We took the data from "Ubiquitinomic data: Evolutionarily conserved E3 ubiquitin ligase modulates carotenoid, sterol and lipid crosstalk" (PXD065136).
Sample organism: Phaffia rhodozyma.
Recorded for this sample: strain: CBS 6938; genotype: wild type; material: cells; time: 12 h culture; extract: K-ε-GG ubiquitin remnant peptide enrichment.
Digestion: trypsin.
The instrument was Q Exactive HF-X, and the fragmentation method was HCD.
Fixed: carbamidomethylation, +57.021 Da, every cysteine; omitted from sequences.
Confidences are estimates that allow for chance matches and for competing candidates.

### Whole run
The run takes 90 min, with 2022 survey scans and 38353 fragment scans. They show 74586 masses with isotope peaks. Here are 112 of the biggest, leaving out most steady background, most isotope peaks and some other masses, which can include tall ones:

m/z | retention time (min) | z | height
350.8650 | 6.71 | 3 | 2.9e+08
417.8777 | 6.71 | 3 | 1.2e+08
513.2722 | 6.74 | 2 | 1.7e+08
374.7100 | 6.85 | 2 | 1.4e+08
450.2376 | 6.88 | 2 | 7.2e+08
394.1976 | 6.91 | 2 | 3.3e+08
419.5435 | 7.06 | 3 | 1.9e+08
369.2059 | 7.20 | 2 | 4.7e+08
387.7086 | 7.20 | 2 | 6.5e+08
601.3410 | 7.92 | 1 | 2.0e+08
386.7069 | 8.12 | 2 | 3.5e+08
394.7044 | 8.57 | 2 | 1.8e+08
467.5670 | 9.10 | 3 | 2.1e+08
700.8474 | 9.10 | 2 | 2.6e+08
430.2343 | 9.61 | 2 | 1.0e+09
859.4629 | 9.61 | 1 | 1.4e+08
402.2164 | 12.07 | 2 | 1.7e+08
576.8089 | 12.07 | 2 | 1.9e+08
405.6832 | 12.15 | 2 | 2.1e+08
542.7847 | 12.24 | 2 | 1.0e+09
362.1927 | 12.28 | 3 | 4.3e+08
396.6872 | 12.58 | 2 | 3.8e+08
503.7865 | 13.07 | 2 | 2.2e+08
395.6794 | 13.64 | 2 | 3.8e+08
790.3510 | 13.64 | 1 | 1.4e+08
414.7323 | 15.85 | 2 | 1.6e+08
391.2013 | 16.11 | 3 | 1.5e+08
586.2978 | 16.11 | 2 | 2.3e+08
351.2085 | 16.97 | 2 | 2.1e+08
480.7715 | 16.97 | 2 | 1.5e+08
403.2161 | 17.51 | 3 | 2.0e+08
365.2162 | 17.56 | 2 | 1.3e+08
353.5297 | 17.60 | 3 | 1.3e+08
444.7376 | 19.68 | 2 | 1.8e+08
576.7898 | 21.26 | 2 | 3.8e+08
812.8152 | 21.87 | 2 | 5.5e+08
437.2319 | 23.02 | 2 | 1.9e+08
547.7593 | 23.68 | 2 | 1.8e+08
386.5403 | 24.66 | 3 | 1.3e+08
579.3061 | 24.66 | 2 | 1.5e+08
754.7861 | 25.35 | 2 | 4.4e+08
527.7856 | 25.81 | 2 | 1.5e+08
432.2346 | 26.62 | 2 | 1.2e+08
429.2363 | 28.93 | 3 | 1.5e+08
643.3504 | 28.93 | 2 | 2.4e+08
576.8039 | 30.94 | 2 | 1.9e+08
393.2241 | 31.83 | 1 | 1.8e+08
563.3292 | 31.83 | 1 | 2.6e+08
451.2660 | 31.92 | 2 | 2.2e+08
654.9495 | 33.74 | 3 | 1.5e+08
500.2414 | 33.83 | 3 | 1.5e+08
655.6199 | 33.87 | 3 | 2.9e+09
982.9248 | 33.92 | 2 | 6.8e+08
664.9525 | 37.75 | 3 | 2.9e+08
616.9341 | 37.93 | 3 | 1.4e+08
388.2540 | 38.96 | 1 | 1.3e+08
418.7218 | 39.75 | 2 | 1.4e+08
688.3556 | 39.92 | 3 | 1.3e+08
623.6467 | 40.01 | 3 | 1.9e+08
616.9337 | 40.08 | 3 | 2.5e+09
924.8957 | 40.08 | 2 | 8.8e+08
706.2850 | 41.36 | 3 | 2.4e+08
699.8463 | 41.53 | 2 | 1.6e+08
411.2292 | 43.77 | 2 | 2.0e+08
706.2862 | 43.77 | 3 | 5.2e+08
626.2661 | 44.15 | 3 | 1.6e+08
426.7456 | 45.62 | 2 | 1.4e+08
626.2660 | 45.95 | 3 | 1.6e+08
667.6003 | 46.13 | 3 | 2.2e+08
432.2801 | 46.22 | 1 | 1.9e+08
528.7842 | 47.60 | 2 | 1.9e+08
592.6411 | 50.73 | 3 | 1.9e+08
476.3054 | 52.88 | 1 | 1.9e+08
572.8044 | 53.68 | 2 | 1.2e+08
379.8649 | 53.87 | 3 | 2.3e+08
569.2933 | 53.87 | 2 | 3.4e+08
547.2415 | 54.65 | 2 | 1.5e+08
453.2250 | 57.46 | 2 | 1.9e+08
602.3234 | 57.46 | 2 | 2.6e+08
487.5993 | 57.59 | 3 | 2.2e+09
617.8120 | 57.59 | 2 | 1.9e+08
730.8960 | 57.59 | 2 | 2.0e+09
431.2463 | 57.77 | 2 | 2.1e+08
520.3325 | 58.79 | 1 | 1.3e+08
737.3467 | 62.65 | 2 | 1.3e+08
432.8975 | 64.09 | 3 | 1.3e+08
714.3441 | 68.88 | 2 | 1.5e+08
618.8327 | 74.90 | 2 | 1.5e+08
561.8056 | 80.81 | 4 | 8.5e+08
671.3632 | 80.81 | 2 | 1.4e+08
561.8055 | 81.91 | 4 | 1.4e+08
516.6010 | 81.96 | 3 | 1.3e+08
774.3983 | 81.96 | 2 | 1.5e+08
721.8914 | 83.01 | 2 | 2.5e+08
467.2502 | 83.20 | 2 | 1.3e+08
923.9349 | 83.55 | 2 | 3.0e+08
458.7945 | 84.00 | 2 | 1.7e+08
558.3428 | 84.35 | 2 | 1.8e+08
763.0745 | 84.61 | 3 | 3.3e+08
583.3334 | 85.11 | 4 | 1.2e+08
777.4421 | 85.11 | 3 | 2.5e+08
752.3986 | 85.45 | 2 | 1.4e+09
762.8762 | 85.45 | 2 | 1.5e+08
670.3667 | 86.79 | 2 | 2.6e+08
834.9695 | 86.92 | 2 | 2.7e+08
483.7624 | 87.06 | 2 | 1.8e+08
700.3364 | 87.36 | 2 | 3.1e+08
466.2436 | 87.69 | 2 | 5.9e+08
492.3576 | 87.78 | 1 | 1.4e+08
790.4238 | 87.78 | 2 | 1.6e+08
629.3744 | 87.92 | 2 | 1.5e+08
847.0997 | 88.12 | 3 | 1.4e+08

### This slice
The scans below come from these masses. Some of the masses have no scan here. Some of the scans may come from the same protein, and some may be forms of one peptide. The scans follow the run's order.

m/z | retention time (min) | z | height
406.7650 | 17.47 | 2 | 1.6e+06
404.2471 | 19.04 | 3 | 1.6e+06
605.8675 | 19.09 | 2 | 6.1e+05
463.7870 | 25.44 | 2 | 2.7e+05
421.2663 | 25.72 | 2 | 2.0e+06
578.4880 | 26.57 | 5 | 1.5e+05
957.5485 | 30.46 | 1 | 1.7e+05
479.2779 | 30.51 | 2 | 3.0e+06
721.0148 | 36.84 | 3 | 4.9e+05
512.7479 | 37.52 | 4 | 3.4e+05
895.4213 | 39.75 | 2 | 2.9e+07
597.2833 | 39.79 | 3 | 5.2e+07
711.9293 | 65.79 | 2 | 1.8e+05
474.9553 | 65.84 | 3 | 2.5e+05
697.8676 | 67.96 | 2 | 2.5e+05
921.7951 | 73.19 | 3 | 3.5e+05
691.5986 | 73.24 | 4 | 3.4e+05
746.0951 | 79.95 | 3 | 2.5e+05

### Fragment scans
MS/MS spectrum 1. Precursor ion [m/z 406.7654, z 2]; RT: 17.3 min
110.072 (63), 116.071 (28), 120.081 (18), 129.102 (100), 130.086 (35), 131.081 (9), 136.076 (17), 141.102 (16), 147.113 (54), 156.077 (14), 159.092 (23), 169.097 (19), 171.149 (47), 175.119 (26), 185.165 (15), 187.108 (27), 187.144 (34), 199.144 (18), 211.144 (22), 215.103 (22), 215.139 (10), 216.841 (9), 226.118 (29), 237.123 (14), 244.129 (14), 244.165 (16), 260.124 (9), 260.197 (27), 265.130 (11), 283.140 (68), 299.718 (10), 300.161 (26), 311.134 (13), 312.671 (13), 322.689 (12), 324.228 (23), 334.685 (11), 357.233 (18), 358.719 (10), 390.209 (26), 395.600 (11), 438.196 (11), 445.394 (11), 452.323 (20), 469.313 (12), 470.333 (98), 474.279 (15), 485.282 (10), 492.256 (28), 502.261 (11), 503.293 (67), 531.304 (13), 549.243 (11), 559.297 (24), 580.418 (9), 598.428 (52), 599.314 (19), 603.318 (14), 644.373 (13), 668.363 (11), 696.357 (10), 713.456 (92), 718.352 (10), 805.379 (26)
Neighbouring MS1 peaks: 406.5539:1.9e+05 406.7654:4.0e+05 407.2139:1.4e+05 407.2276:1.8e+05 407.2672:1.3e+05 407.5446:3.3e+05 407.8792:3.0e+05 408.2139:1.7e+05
Sequences that fit:
- VDKPLLK - 98%
Source protein: 60s ribosomal protein l2 l8 (A0A0F7SJP3, Phaffia rhodozyma)
Ion assignments:
m/z 129.102: y1-H2O
m/z 130.086: y1-NH3
m/z 147.113: y1
m/z 187.108: a2
m/z 215.103: b2
m/z 260.197: y2
m/z 299.718: y5 2+
m/z 324.228: PLL internal
m/z 357.233: y6 2+
m/z 452.323: y4-H2O
m/z 470.333: y4
m/z 598.428: y5
m/z 713.456: y6

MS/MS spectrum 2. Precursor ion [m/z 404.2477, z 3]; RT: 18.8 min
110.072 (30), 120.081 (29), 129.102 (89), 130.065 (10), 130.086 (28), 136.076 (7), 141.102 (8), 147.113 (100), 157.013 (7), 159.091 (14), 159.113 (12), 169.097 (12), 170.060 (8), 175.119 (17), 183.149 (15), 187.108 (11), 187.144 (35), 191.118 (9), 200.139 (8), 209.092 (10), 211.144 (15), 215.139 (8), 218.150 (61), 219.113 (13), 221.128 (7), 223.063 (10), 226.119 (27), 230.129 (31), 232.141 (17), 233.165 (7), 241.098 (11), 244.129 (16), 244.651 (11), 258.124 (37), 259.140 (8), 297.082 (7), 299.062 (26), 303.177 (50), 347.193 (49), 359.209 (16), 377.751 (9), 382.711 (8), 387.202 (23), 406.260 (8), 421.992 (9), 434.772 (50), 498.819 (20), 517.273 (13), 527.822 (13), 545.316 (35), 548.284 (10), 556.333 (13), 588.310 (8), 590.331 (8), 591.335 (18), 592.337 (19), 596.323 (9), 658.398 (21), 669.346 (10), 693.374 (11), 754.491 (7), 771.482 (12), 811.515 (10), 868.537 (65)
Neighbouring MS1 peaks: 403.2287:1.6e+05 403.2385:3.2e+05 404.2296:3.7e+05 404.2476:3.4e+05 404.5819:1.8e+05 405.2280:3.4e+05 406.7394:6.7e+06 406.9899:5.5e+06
Against scan 1, the neutral mass is about 398.21 Da heavier. Shifted by that mass, divided by the ion's charge: scan 1's y1 to 545.316 (y4 here), y2 to 658.398 (y5 here), y4 to 868.537 (y7 here), y5 2+ to 498.819 (y8 2+ here), y6 2+ to 556.333 (y9 2+ here).
Sequences that fit:
- VDKPLLK[+114.0429]AGR - 99%
Source protein: 60s ribosomal protein l2 l8 (A0A0F7SJP3, Phaffia rhodozyma)
Ion assignments:
m/z 175.119: y1
m/z 187.108: a2
m/z 232.141: y2
m/z 303.177: y3
m/z 434.772: y7 2+
m/z 498.819: y8 2+
m/z 545.316: y4
m/z 556.333: y9 2+
m/z 658.398: y5
m/z 771.482: y6
m/z 868.537: y7

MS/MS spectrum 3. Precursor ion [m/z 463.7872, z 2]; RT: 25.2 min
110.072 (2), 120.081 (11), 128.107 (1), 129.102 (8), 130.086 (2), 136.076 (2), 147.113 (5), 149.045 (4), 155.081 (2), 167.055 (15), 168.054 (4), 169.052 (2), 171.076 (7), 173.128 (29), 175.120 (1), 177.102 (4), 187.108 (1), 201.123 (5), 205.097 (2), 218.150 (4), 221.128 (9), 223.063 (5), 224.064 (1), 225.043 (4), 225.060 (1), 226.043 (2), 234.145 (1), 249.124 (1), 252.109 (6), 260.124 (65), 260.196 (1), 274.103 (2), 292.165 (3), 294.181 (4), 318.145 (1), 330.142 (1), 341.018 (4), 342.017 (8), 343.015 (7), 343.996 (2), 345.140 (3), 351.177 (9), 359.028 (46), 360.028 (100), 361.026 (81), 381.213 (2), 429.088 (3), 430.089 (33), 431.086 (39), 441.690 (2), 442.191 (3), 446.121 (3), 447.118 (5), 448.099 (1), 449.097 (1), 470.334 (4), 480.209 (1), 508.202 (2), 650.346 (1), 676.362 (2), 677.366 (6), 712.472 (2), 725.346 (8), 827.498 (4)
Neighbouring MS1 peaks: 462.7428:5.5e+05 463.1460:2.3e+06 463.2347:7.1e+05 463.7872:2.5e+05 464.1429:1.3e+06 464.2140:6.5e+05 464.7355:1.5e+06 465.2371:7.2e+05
Compared with scan 1, this peptide measures about 114.04 Da heavier. Recurring here: scan 1's y1, y2 and y4. Shifted by that mass: scan 1's y5 to 712.472, y6 to 827.498.
Sequences that fit:
- VDK[+114.0429]PLLK - 90%
Source protein: 60s ribosomal protein l2 l8 (A0A0F7SJP3, Phaffia rhodozyma)
Ion assignments:
m/z 129.102: y1-H2O
m/z 130.086: y1-NH3
m/z 147.113: y1
m/z 187.108: a2
m/z 260.196: y2
m/z 470.334: y4
m/z 650.346: b5-NH3
m/z 712.472: y5
m/z 827.498: y6

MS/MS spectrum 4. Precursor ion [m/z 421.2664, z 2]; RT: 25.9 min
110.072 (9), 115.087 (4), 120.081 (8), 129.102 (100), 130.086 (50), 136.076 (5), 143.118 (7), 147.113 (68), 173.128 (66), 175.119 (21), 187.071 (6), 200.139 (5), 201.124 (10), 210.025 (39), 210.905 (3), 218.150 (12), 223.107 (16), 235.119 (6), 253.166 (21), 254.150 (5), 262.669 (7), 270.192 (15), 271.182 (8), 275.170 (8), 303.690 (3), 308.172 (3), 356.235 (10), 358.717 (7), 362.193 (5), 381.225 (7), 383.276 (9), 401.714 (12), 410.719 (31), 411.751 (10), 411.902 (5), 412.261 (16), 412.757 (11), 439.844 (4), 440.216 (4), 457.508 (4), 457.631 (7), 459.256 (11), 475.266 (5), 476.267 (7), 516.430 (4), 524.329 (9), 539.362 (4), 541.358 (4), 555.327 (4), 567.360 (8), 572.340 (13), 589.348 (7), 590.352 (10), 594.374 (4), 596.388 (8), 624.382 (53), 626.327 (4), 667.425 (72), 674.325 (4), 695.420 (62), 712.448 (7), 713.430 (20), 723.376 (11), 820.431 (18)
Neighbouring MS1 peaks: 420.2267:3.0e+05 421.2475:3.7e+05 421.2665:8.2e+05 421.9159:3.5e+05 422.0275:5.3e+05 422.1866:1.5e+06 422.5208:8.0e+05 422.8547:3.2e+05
Sequences that fit:
- LRLPSGAK - 98%
Source protein: 60s ribosomal protein l2 l8 (A0A0F7SJP3, Phaffia rhodozyma)
Ion assignments:
m/z 129.102: y1-H2O
m/z 130.086: y1-NH3
m/z 147.113: y1
m/z 200.139: y2-H2O
m/z 201.124: y2-NH3
m/z 218.150: y2
m/z 253.166: b2-NH3
m/z 270.192: b2
m/z 275.170: y3
m/z 303.690: b6-H2O 2+
m/z 383.276: b3
m/z 412.261: precursor-H2O 2+
m/z 412.757: precursor-NH3 2+
m/z 459.256: y5
m/z 539.362: a5
m/z 567.360: b5
m/z 572.340: y6
m/z 596.388: a6
m/z 624.382: b6
m/z 667.425: a7
m/z 695.420: b7
Looks chimeric with: SLIKPPSSAPHK, 3+, precursor 421.25. Ions: y3 381.225, y6 626.327, y7 723.376, y8 820.431

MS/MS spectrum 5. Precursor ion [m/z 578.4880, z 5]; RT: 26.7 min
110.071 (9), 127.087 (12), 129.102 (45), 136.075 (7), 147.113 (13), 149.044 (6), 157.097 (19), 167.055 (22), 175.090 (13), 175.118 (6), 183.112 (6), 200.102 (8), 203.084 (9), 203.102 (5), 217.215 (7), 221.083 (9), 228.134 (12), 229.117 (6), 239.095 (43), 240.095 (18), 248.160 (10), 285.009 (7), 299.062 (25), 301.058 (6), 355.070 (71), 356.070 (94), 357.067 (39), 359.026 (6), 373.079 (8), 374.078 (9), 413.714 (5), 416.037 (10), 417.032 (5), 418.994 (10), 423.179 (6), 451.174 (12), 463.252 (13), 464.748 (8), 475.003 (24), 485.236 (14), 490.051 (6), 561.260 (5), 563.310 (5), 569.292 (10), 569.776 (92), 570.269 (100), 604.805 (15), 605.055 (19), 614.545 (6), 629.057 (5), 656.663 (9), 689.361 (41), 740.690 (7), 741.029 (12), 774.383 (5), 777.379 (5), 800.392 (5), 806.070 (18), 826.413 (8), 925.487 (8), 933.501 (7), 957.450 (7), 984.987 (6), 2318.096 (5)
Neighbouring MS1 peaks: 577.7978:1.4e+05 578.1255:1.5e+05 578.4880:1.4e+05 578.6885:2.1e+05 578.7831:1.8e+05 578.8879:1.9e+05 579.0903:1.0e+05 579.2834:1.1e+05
Sequences that fit:
- GVAMNPVDHPHGGGNHQHIGK[+114.0429]ASTISR - 55%
Source protein: 60s ribosomal protein l2 l8 (A0A0F7SJP3, Phaffia rhodozyma), if the peptide is right
Ion assignments:
m/z 110.071: H immonium
m/z 129.102: a2
m/z 157.097: b2
m/z 175.118: y1
m/z 228.134: b3
m/z 563.310: y5
m/z 570.269: b6
m/z 656.663: y18 3+
m/z 740.690: y20 3+
m/z 741.029: y20 3+ M+1
m/z 806.070: y22 3+
m/z 933.501: y8

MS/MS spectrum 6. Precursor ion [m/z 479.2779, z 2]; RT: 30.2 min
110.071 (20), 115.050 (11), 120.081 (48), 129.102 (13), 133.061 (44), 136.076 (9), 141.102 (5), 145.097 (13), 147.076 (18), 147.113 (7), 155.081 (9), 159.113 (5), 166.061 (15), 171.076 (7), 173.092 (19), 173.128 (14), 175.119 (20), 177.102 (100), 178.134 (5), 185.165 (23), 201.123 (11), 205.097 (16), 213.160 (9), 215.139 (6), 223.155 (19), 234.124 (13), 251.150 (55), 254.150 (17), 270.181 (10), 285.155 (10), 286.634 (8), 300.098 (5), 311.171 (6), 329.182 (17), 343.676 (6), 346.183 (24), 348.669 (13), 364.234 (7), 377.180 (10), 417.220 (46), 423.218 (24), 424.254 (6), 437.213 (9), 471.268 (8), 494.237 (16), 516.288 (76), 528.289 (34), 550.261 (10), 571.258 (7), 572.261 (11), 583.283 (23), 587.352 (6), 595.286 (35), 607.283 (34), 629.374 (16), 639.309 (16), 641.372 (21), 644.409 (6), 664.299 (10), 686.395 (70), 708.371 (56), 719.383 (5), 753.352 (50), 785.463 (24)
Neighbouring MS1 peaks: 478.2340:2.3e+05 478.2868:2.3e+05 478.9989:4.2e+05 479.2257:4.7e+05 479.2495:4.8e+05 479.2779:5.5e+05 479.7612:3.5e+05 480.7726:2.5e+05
Sequences that fit:
- ATVGIVAGGGR - 99%
Source protein: 60s ribosomal protein l2 l8 (A0A0F7SJP3, Phaffia rhodozyma)
Ion assignments:
m/z 145.097: a2
m/z 155.081: b2-H2O
m/z 173.092: b2
m/z 175.119: y1
m/z 254.150: b3-H2O
m/z 270.181: VGI internal
m/z 285.155: VAGG internal
m/z 311.171: b4-H2O
m/z 329.182: b4
m/z 346.183: y4
m/z 417.220: y5
m/z 424.254: b5-H2O
m/z 516.288: y6
m/z 629.374: y7
m/z 686.395: y8
m/z 785.463: y9

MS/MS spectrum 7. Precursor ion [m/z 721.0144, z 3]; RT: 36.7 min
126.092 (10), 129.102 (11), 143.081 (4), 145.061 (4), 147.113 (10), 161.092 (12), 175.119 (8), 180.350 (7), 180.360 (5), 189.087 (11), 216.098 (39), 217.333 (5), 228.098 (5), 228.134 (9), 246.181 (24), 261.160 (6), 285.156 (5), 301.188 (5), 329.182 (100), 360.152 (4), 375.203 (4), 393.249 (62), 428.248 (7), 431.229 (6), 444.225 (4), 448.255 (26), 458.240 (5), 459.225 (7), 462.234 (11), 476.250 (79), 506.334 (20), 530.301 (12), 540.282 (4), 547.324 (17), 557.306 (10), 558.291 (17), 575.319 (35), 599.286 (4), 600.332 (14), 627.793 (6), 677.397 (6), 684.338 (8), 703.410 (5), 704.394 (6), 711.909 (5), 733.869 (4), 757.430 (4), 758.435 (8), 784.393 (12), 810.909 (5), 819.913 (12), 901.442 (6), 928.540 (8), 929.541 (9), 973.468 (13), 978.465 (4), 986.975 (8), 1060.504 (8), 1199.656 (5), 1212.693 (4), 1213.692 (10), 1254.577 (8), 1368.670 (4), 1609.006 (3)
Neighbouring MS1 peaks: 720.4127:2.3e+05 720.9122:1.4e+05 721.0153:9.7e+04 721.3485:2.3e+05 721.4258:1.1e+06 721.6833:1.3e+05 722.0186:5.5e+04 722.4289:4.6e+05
Sequences that fit:
- TSGNYATVIGHSPDENK[+114.0429]TR - 99%
Source protein: 60s ribosomal protein l2 l8 (A0A0F7SJP3, Phaffia rhodozyma)
Ion assignments:
m/z 161.092: a2
m/z 175.119: y1
m/z 189.087: b2
m/z 228.098: b3-H2O
m/z 360.152: b4
m/z 599.286: y9 2+
m/z 627.793: y10 2+
m/z 684.338: y11 2+
m/z 733.869: y12 2+
m/z 784.393: y13 2+
m/z 810.909: y14-H2O 2+
m/z 819.913: y14 2+
m/z 901.442: y15 2+
m/z 973.468: y7
m/z 978.465: y17-NH3 2+
m/z 986.975: y17 2+
m/z 1060.504: y8
m/z 1254.577: y10

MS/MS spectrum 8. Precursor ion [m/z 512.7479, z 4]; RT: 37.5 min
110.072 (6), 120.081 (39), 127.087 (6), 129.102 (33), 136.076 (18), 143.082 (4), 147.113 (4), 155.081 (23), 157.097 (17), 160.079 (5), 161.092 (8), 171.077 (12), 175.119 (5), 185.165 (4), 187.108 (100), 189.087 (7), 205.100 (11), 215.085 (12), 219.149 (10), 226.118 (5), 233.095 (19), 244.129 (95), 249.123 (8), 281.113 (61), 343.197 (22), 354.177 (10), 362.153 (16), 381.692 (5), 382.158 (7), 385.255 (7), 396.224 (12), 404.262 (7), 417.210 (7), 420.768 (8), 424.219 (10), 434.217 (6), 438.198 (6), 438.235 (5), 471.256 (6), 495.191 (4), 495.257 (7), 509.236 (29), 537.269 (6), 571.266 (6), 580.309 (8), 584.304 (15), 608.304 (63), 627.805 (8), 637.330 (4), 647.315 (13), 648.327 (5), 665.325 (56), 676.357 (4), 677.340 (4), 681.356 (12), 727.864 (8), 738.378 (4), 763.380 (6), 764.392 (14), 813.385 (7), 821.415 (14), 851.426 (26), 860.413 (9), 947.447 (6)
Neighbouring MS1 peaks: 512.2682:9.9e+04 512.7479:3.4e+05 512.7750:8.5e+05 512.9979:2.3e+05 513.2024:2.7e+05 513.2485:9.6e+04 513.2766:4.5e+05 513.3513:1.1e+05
Compared with scan 7, this peptide measures about 113.06 Da lighter. Recurring here: that scan's b2 and y1. Moved by the same mass, divided by the ion's charge: scan 7's y7 to 860.413, y8 to 947.447, y10 2+ to 571.266, y11 2+ to 627.805, y12 2+ to 677.340.
Sequences that fit:
- TSGNYATVIGHSPDEN[+0.9840]KTR - 85%
Source protein: 60s ribosomal protein l2 l8 (A0A0F7SJP3, Phaffia rhodozyma)
Ion assignments:
m/z 110.072: H immonium
m/z 136.076: Y immonium
m/z 161.092: a2
m/z 171.077: b2-H2O
m/z 175.119: y1
m/z 189.087: b2
m/z 404.262: y3
m/z 571.266: y10 2+
m/z 627.805: y11 2+
m/z 648.327: y5
m/z 677.340: y12 2+
m/z 727.864: y13 2+
m/z 763.380: y14 2+
m/z 860.413: y7
m/z 947.447: y8

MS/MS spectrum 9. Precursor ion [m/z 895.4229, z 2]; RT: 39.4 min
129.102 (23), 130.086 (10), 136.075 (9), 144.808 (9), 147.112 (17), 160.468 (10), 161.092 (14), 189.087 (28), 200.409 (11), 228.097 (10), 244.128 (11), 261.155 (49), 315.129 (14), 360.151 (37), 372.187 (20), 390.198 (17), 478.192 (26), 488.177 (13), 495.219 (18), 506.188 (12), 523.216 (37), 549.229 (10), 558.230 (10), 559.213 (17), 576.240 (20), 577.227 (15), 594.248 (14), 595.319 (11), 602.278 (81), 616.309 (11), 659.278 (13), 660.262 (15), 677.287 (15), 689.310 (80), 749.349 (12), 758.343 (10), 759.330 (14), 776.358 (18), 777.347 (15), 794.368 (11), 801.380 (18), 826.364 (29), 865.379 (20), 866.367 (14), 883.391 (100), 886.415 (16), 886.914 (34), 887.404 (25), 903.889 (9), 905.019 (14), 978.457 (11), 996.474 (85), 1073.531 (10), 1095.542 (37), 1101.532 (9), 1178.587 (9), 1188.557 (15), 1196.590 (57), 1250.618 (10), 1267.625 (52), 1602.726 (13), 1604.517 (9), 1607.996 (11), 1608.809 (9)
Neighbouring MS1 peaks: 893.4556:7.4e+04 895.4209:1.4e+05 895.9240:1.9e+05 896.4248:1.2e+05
Against scan 8, the neutral mass is about 258.13 Da lighter. The peaks in common include that scan's b2. Shifted by that mass: scan 8's y5 to 390.198 (y3 here), y7 to 602.278 (y5 here), y8 to 689.310 (y6 here).
Sequences that fit:
- TSGNYATVIGHSPDENK - 99%
Source protein: 60s ribosomal protein l2 l8 (A0A0F7SJP3, Phaffia rhodozyma)
Ion assignments:
m/z 129.102: y1-H2O
m/z 130.086: y1-NH3
m/z 136.075: Y immonium
m/z 147.112: y1
m/z 161.092: a2
m/z 189.087: b2
m/z 228.097: b3-H2O
m/z 244.128: y2-NH3
m/z 261.155: y2
m/z 360.151: b4
m/z 372.187: y3-H2O
m/z 390.198: y3
m/z 495.219: a5
m/z 506.188: b5-NH3
m/z 523.216: b5
m/z 576.240: b6-H2O
m/z 577.227: b6-NH3
m/z 594.248: b6
m/z 602.278: y5
m/z 677.287: b7-H2O
m/z 689.310: y6
m/z 776.358: b8-H2O
m/z 777.347: b8-NH3
m/z 794.368: b8
m/z 801.380: y15 2+
m/z 826.364: y7
m/z 865.379: y8-H2O
m/z 866.367: y8-NH3
m/z 883.391: y8
m/z 886.415: precursor-H2O 2+
m/z 886.914: precursor-NH3 2+
m/z 978.457: y9-H2O
m/z 996.474: y9
m/z 1073.531: a11
m/z 1095.542: y10
m/z 1101.532: b11
m/z 1178.587: y11-H2O
m/z 1188.557: b12
m/z 1196.590: y11
m/z 1267.625: y12

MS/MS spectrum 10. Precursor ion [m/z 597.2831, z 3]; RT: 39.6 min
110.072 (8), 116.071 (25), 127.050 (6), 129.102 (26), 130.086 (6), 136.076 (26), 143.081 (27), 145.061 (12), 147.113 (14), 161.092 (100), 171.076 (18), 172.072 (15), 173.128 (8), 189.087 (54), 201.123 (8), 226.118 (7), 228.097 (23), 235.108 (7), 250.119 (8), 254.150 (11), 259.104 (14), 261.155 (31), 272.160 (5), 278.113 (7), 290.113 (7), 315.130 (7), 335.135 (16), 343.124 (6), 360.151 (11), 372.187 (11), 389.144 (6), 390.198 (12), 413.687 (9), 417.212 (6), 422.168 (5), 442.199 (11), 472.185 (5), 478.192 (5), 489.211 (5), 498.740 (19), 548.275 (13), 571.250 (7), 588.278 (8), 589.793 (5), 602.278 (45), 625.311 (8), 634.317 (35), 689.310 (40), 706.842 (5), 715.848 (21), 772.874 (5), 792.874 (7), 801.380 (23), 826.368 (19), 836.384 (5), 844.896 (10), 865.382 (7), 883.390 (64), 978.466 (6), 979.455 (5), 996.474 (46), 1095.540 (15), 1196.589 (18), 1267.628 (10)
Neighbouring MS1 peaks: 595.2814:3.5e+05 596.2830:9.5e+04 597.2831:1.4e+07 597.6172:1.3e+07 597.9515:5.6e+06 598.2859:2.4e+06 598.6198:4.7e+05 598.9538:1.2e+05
Same neutral mass as scan 9, at another charge and at about the same time. Shared peaks include that scan's y6, y7, y8, y9, y10, y11, y12 and y15 2+.
Sequences that fit:
- TSGNYATVIGHSPDENK - 99%
Source protein: 60s ribosomal protein l2 l8 (A0A0F7SJP3, Phaffia rhodozyma)
Ion assignments:
m/z 110.072: H immonium
m/z 127.050: SG-H2O internal
m/z 129.102: y1-H2O
m/z 130.086: y1-NH3
m/z 136.076: Y immonium
m/z 145.061: SG internal
m/z 147.113: y1
m/z 161.092: a2
m/z 171.076: b2-H2O
m/z 172.072: GN internal
m/z 173.128: TV-CO internal
m/z 189.087: b2
m/z 201.123: TV internal
m/z 228.097: b3-H2O
m/z 235.108: YA internal
m/z 250.119: NY-CO internal
m/z 254.150: ATV-H2O internal
m/z 259.104: SGN internal
m/z 261.155: y2
m/z 272.160: ATV internal
m/z 278.113: NY internal
m/z 335.135: GNY internal
m/z 343.124: b4-NH3
m/z 360.151: b4
m/z 372.187: y3-H2O
m/z 390.198: y3
m/z 413.687: y7 2+
m/z 422.168: SGNY internal
m/z 442.199: y8 2+
m/z 498.740: y9 2+
m/z 548.275: y10 2+
m/z 589.793: y11-H2O 2+
m/z 602.278: y5
m/z 625.311: y12-H2O 2+
m/z 634.317: y12 2+
m/z 689.310: y6
m/z 706.842: y13-H2O 2+
m/z 715.848: y13 2+
m/z 772.874: y14 2+
m/z 792.874: y15-NH3 2+
m/z 801.380: y15 2+
m/z 826.368: y7
m/z 836.384: y16-NH3 2+
m/z 844.896: y16 2+
m/z 865.382: y8-H2O
m/z 883.390: y8
m/z 978.466: y9-H2O
m/z 979.455: y9-NH3
m/z 996.474: y9
m/z 1095.540: y10
m/z 1196.589: y11
m/z 1267.628: y12

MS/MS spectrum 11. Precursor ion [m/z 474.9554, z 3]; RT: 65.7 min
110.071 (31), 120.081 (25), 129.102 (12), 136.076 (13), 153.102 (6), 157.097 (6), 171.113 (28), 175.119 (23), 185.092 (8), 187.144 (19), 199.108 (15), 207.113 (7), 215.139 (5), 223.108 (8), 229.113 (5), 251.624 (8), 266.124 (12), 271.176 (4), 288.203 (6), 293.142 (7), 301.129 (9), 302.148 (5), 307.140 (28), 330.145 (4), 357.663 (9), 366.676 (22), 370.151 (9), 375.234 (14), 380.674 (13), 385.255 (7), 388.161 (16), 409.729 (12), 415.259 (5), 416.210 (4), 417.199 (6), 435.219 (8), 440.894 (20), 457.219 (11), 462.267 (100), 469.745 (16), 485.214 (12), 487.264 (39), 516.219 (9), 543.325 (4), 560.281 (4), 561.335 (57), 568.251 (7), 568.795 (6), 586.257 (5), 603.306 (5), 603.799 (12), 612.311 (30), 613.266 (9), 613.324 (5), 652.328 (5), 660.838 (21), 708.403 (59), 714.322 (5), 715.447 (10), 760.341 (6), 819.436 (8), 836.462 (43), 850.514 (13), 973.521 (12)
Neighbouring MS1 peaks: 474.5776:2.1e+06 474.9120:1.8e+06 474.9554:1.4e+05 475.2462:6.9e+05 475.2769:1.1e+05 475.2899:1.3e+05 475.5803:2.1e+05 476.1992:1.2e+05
Sequences that fit:
- TLVMKPSAPIPIR - 90%
Source protein: C2H2-type domain-containing protein (A0A0F7SL22, Phaffia rhodozyma)
Ion assignments:
m/z 175.119: y1
m/z 187.144: a2
m/z 215.139: b2
m/z 271.176: y2-NH3
m/z 288.203: y2
m/z 385.255: y3
m/z 850.514: y8
Looks chimeric with: TPSYHQFVSSLR, 3+, precursor 474.58. Ions: b2 199.108, y3 375.234, y4 462.267, y5 561.335, y6 708.403, b6 714.322, y7 836.462, y8 973.521

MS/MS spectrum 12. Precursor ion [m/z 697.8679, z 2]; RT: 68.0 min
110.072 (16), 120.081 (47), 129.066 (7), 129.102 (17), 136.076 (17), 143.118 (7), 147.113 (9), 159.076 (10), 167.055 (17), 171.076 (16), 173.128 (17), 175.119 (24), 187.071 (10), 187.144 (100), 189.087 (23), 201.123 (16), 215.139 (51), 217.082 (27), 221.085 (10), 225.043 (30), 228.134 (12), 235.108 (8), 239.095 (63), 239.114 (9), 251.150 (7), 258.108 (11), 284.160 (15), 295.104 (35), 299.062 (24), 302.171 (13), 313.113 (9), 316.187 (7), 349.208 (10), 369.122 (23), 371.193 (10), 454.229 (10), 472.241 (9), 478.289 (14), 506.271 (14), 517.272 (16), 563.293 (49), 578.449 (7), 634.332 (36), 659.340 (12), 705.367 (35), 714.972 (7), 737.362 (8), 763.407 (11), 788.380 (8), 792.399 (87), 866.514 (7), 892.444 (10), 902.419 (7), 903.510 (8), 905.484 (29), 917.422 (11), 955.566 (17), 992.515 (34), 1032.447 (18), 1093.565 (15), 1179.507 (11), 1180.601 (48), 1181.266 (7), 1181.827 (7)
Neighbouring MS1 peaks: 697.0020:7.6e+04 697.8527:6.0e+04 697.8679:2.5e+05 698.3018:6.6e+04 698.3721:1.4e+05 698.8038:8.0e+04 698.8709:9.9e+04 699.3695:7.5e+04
Sequences that fit:
- TLSTSLSAAGPSFR - 99%
Source protein: C2H2-type domain-containing protein (A0A0F7SL22, Phaffia rhodozyma)
Ion assignments:
m/z 120.081: F immonium
m/z 129.066: AG internal
m/z 159.076: SA internal
m/z 171.076: ST-H2O internal
m/z 173.128: LS-CO internal
m/z 175.119: y1
m/z 187.144: a2
m/z 189.087: ST internal
m/z 201.123: LS internal
m/z 215.139: b2
m/z 235.108: SF internal
m/z 284.160: b3-H2O
m/z 302.171: b3
m/z 472.241: b5-H2O
m/z 506.271: y4
m/z 563.293: y5
m/z 634.332: y6
m/z 705.367: y7
m/z 792.399: y8
m/z 905.484: y9
m/z 992.515: y10
m/z 1093.565: y11
m/z 1180.601: y12

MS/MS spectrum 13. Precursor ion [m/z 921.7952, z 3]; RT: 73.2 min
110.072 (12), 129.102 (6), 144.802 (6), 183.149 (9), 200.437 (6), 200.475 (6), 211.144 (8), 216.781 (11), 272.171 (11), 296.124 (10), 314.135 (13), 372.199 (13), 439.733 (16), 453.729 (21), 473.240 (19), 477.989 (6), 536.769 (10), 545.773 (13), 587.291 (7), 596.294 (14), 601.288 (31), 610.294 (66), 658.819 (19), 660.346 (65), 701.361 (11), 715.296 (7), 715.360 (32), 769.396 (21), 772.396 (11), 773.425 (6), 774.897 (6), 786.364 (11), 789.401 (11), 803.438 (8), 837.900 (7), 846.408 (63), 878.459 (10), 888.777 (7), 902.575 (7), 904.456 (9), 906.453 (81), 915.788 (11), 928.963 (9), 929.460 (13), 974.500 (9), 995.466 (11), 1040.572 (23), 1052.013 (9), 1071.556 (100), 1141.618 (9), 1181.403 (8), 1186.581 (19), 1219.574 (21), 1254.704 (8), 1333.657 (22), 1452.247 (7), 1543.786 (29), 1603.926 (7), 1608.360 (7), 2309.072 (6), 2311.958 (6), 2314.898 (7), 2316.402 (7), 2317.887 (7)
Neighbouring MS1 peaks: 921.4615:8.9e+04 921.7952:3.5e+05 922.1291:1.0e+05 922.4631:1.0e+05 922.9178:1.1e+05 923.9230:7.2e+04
Sequences that fit:
- SQRPATQHPSEPIFDPSNIPYQPR with an M+1 precursor - 99%
Source protein: Ubiquitin system component Cue (A0A0F7SG39, Phaffia rhodozyma)
Ion assignments:
m/z 110.072: H immonium
m/z 183.149: PI-CO internal
m/z 211.144: PI internal
m/z 272.171: y2
m/z 296.124: PSE-H2O internal
m/z 314.135: PSE internal
m/z 372.199: b3
m/z 453.729: b8 2+
m/z 473.240: PIFD internal
m/z 536.769: b10-H2O 2+
m/z 545.773: b10 2+
m/z 601.288: b11-H2O 2+
m/z 610.294: b11 2+
m/z 658.819: b12 2+
m/z 660.346: y5
m/z 715.360: b13 2+
m/z 769.396: b7
m/z 772.396: y13 2+
m/z 773.425: y6
m/z 837.900: b15-NH3 2+
m/z 846.408: b15 2+
m/z 878.459: a8
m/z 906.453: b8
m/z 915.788: precursor-NH3 3+
m/z 928.963: y16 2+
m/z 929.460: y16 2+ M+1
m/z 974.500: y8
m/z 995.466: b18 2+
m/z 1052.013: b19 2+
m/z 1071.556: y9
m/z 1186.581: y10
m/z 1219.574: b11
m/z 1333.657: y11
m/z 1543.786: y13

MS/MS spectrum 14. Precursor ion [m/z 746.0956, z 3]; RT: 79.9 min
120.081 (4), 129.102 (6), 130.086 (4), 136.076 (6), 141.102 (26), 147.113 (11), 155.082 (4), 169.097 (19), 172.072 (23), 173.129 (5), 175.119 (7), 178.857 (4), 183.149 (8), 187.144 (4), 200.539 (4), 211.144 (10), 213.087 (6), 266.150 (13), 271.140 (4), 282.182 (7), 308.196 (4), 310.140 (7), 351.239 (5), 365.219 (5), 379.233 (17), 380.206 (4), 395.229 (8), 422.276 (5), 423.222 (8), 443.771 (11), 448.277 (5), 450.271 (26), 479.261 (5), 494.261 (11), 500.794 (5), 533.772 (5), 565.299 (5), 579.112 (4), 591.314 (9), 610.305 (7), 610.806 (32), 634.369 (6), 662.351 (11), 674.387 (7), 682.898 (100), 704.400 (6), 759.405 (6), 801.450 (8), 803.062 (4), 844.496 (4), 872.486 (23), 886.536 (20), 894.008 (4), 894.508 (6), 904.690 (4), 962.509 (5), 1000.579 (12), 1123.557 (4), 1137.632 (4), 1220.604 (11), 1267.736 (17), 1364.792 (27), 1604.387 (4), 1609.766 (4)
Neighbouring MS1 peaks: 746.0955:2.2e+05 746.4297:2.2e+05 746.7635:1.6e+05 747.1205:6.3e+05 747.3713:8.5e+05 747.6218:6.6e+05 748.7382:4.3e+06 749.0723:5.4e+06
Sequences that fit:
- APPIAPDPLPPAVNPK[+114.0429]VTSLK - 99%
Source protein: Ubiquitin system component Cue (A0A0F7SG39, Phaffia rhodozyma)
Ion assignments:
m/z 129.102: y1-H2O
m/z 130.086: y1-NH3
m/z 141.102: a2
m/z 147.113: y1
m/z 169.097: b2
m/z 183.149: PI-CO internal
m/z 211.144: PI internal
m/z 213.087: PD internal
m/z 266.150: b3
m/z 282.182: PIA internal
m/z 308.196: PPI internal
m/z 310.140: PDP internal
m/z 351.239: a4
m/z 365.219: PPAV internal
m/z 379.233: b4
m/z 422.276: a5
m/z 423.222: PDPL internal
m/z 443.771: y7 2+
m/z 448.277: y4
m/z 450.271: b5
m/z 479.261: PPAVN internal
m/z 494.261: PIAPD internal
m/z 500.794: y8 2+
m/z 591.314: PPIAPD internal
m/z 634.369: y11 2+
m/z 662.351: b7
m/z 674.387: y12-NH3 2+
m/z 682.898: y12 2+
m/z 759.405: b8
m/z 844.496: a9
m/z 872.486: b9
m/z 886.536: y7
m/z 894.008: y16 2+
m/z 894.508: y16 2+ M+1
m/z 1000.579: y8
m/z 1137.632: b12
m/z 1267.736: y11
m/z 1364.792: y12

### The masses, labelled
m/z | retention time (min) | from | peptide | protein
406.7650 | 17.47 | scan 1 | VDKPLLK | 60s ribosomal protein l2 l8 (A0A0F7SJP3)
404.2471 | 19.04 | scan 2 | VDKPLLK[+114.0429]AGR | 60s ribosomal protein l2 l8 (A0A0F7SJP3)
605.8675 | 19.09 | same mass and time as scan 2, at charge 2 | VDKPLLK[+114.0429]AGR | 60s ribosomal protein l2 l8 (A0A0F7SJP3)
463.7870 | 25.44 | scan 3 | VDK[+114.0429]PLLK | 60s ribosomal protein l2 l8 (A0A0F7SJP3)
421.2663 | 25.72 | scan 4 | LRLPSGAK | 60s ribosomal protein l2 l8 (A0A0F7SJP3)
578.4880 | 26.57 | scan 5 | GVAMNPVDHPHGGGNHQHIGK[+114.0429]ASTISR (uncertain) | 60s ribosomal protein l2 l8 (A0A0F7SJP3), if the peptide is right
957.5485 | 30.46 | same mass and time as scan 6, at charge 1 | ATVGIVAGGGR | 60s ribosomal protein l2 l8 (A0A0F7SJP3)
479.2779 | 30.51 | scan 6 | ATVGIVAGGGR | 60s ribosomal protein l2 l8 (A0A0F7SJP3)
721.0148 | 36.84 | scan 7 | TSGNYATVIGHSPDENK[+114.0429]TR | 60s ribosomal protein l2 l8 (A0A0F7SJP3)
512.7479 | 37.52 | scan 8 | TSGNYATVIGHSPDEN[+0.9840]KTR | 60s ribosomal protein l2 l8 (A0A0F7SJP3)
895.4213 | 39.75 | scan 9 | TSGNYATVIGHSPDENK | 60s ribosomal protein l2 l8 (A0A0F7SJP3)
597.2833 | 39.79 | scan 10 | TSGNYATVIGHSPDENK | 60s ribosomal protein l2 l8 (A0A0F7SJP3)
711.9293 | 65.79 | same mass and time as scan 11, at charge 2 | TLVMKPSAPIPIR | C2H2-type domain-containing protein (A0A0F7SL22)
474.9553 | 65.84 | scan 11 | TLVMKPSAPIPIR | C2H2-type domain-containing protein (A0A0F7SL22)
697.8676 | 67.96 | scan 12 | TLSTSLSAAGPSFR | C2H2-type domain-containing protein (A0A0F7SL22)
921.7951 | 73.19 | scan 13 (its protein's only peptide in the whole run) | SQRPATQHPSEPIFDPSNIPYQPR with an M+1 precursor | Ubiquitin system component Cue (A0A0F7SG39) (rests on one peptide)
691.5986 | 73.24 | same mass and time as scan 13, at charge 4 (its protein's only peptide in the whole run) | SQRPATQHPSEPIFDPSNIPYQPR with an M+1 precursor | Ubiquitin system component Cue (A0A0F7SG39) (rests on one peptide)
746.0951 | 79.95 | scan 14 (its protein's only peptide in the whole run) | APPIAPDPLPPAVNPK[+114.0429]VTSLK | Ubiquitin system component Cue (A0A0F7SG39) (rests on one peptide)

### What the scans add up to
- Scans 1, 2, 3, 4, 6, 7, 8, 9 and 10: 6 peptides of 60s ribosomal protein l2 l8 (A0A0F7SJP3, Phaffia rhodozyma). These scans cover residues 128-154 and 163-183 of its 252 residues. Scan 5 may belong here too.
- Scans 11 and 12: 2 peptides of C2H2-type domain-containing protein (A0A0F7SL22, Phaffia rhodozyma). These scans cover residues 438-450 and 505-518 of its 679 residues.
- Scans 13 and 14: 2 peptides of Ubiquitin system component Cue (A0A0F7SG39, Phaffia rhodozyma). These scans cover residues 2-22 and 101-124 of its 442 residues.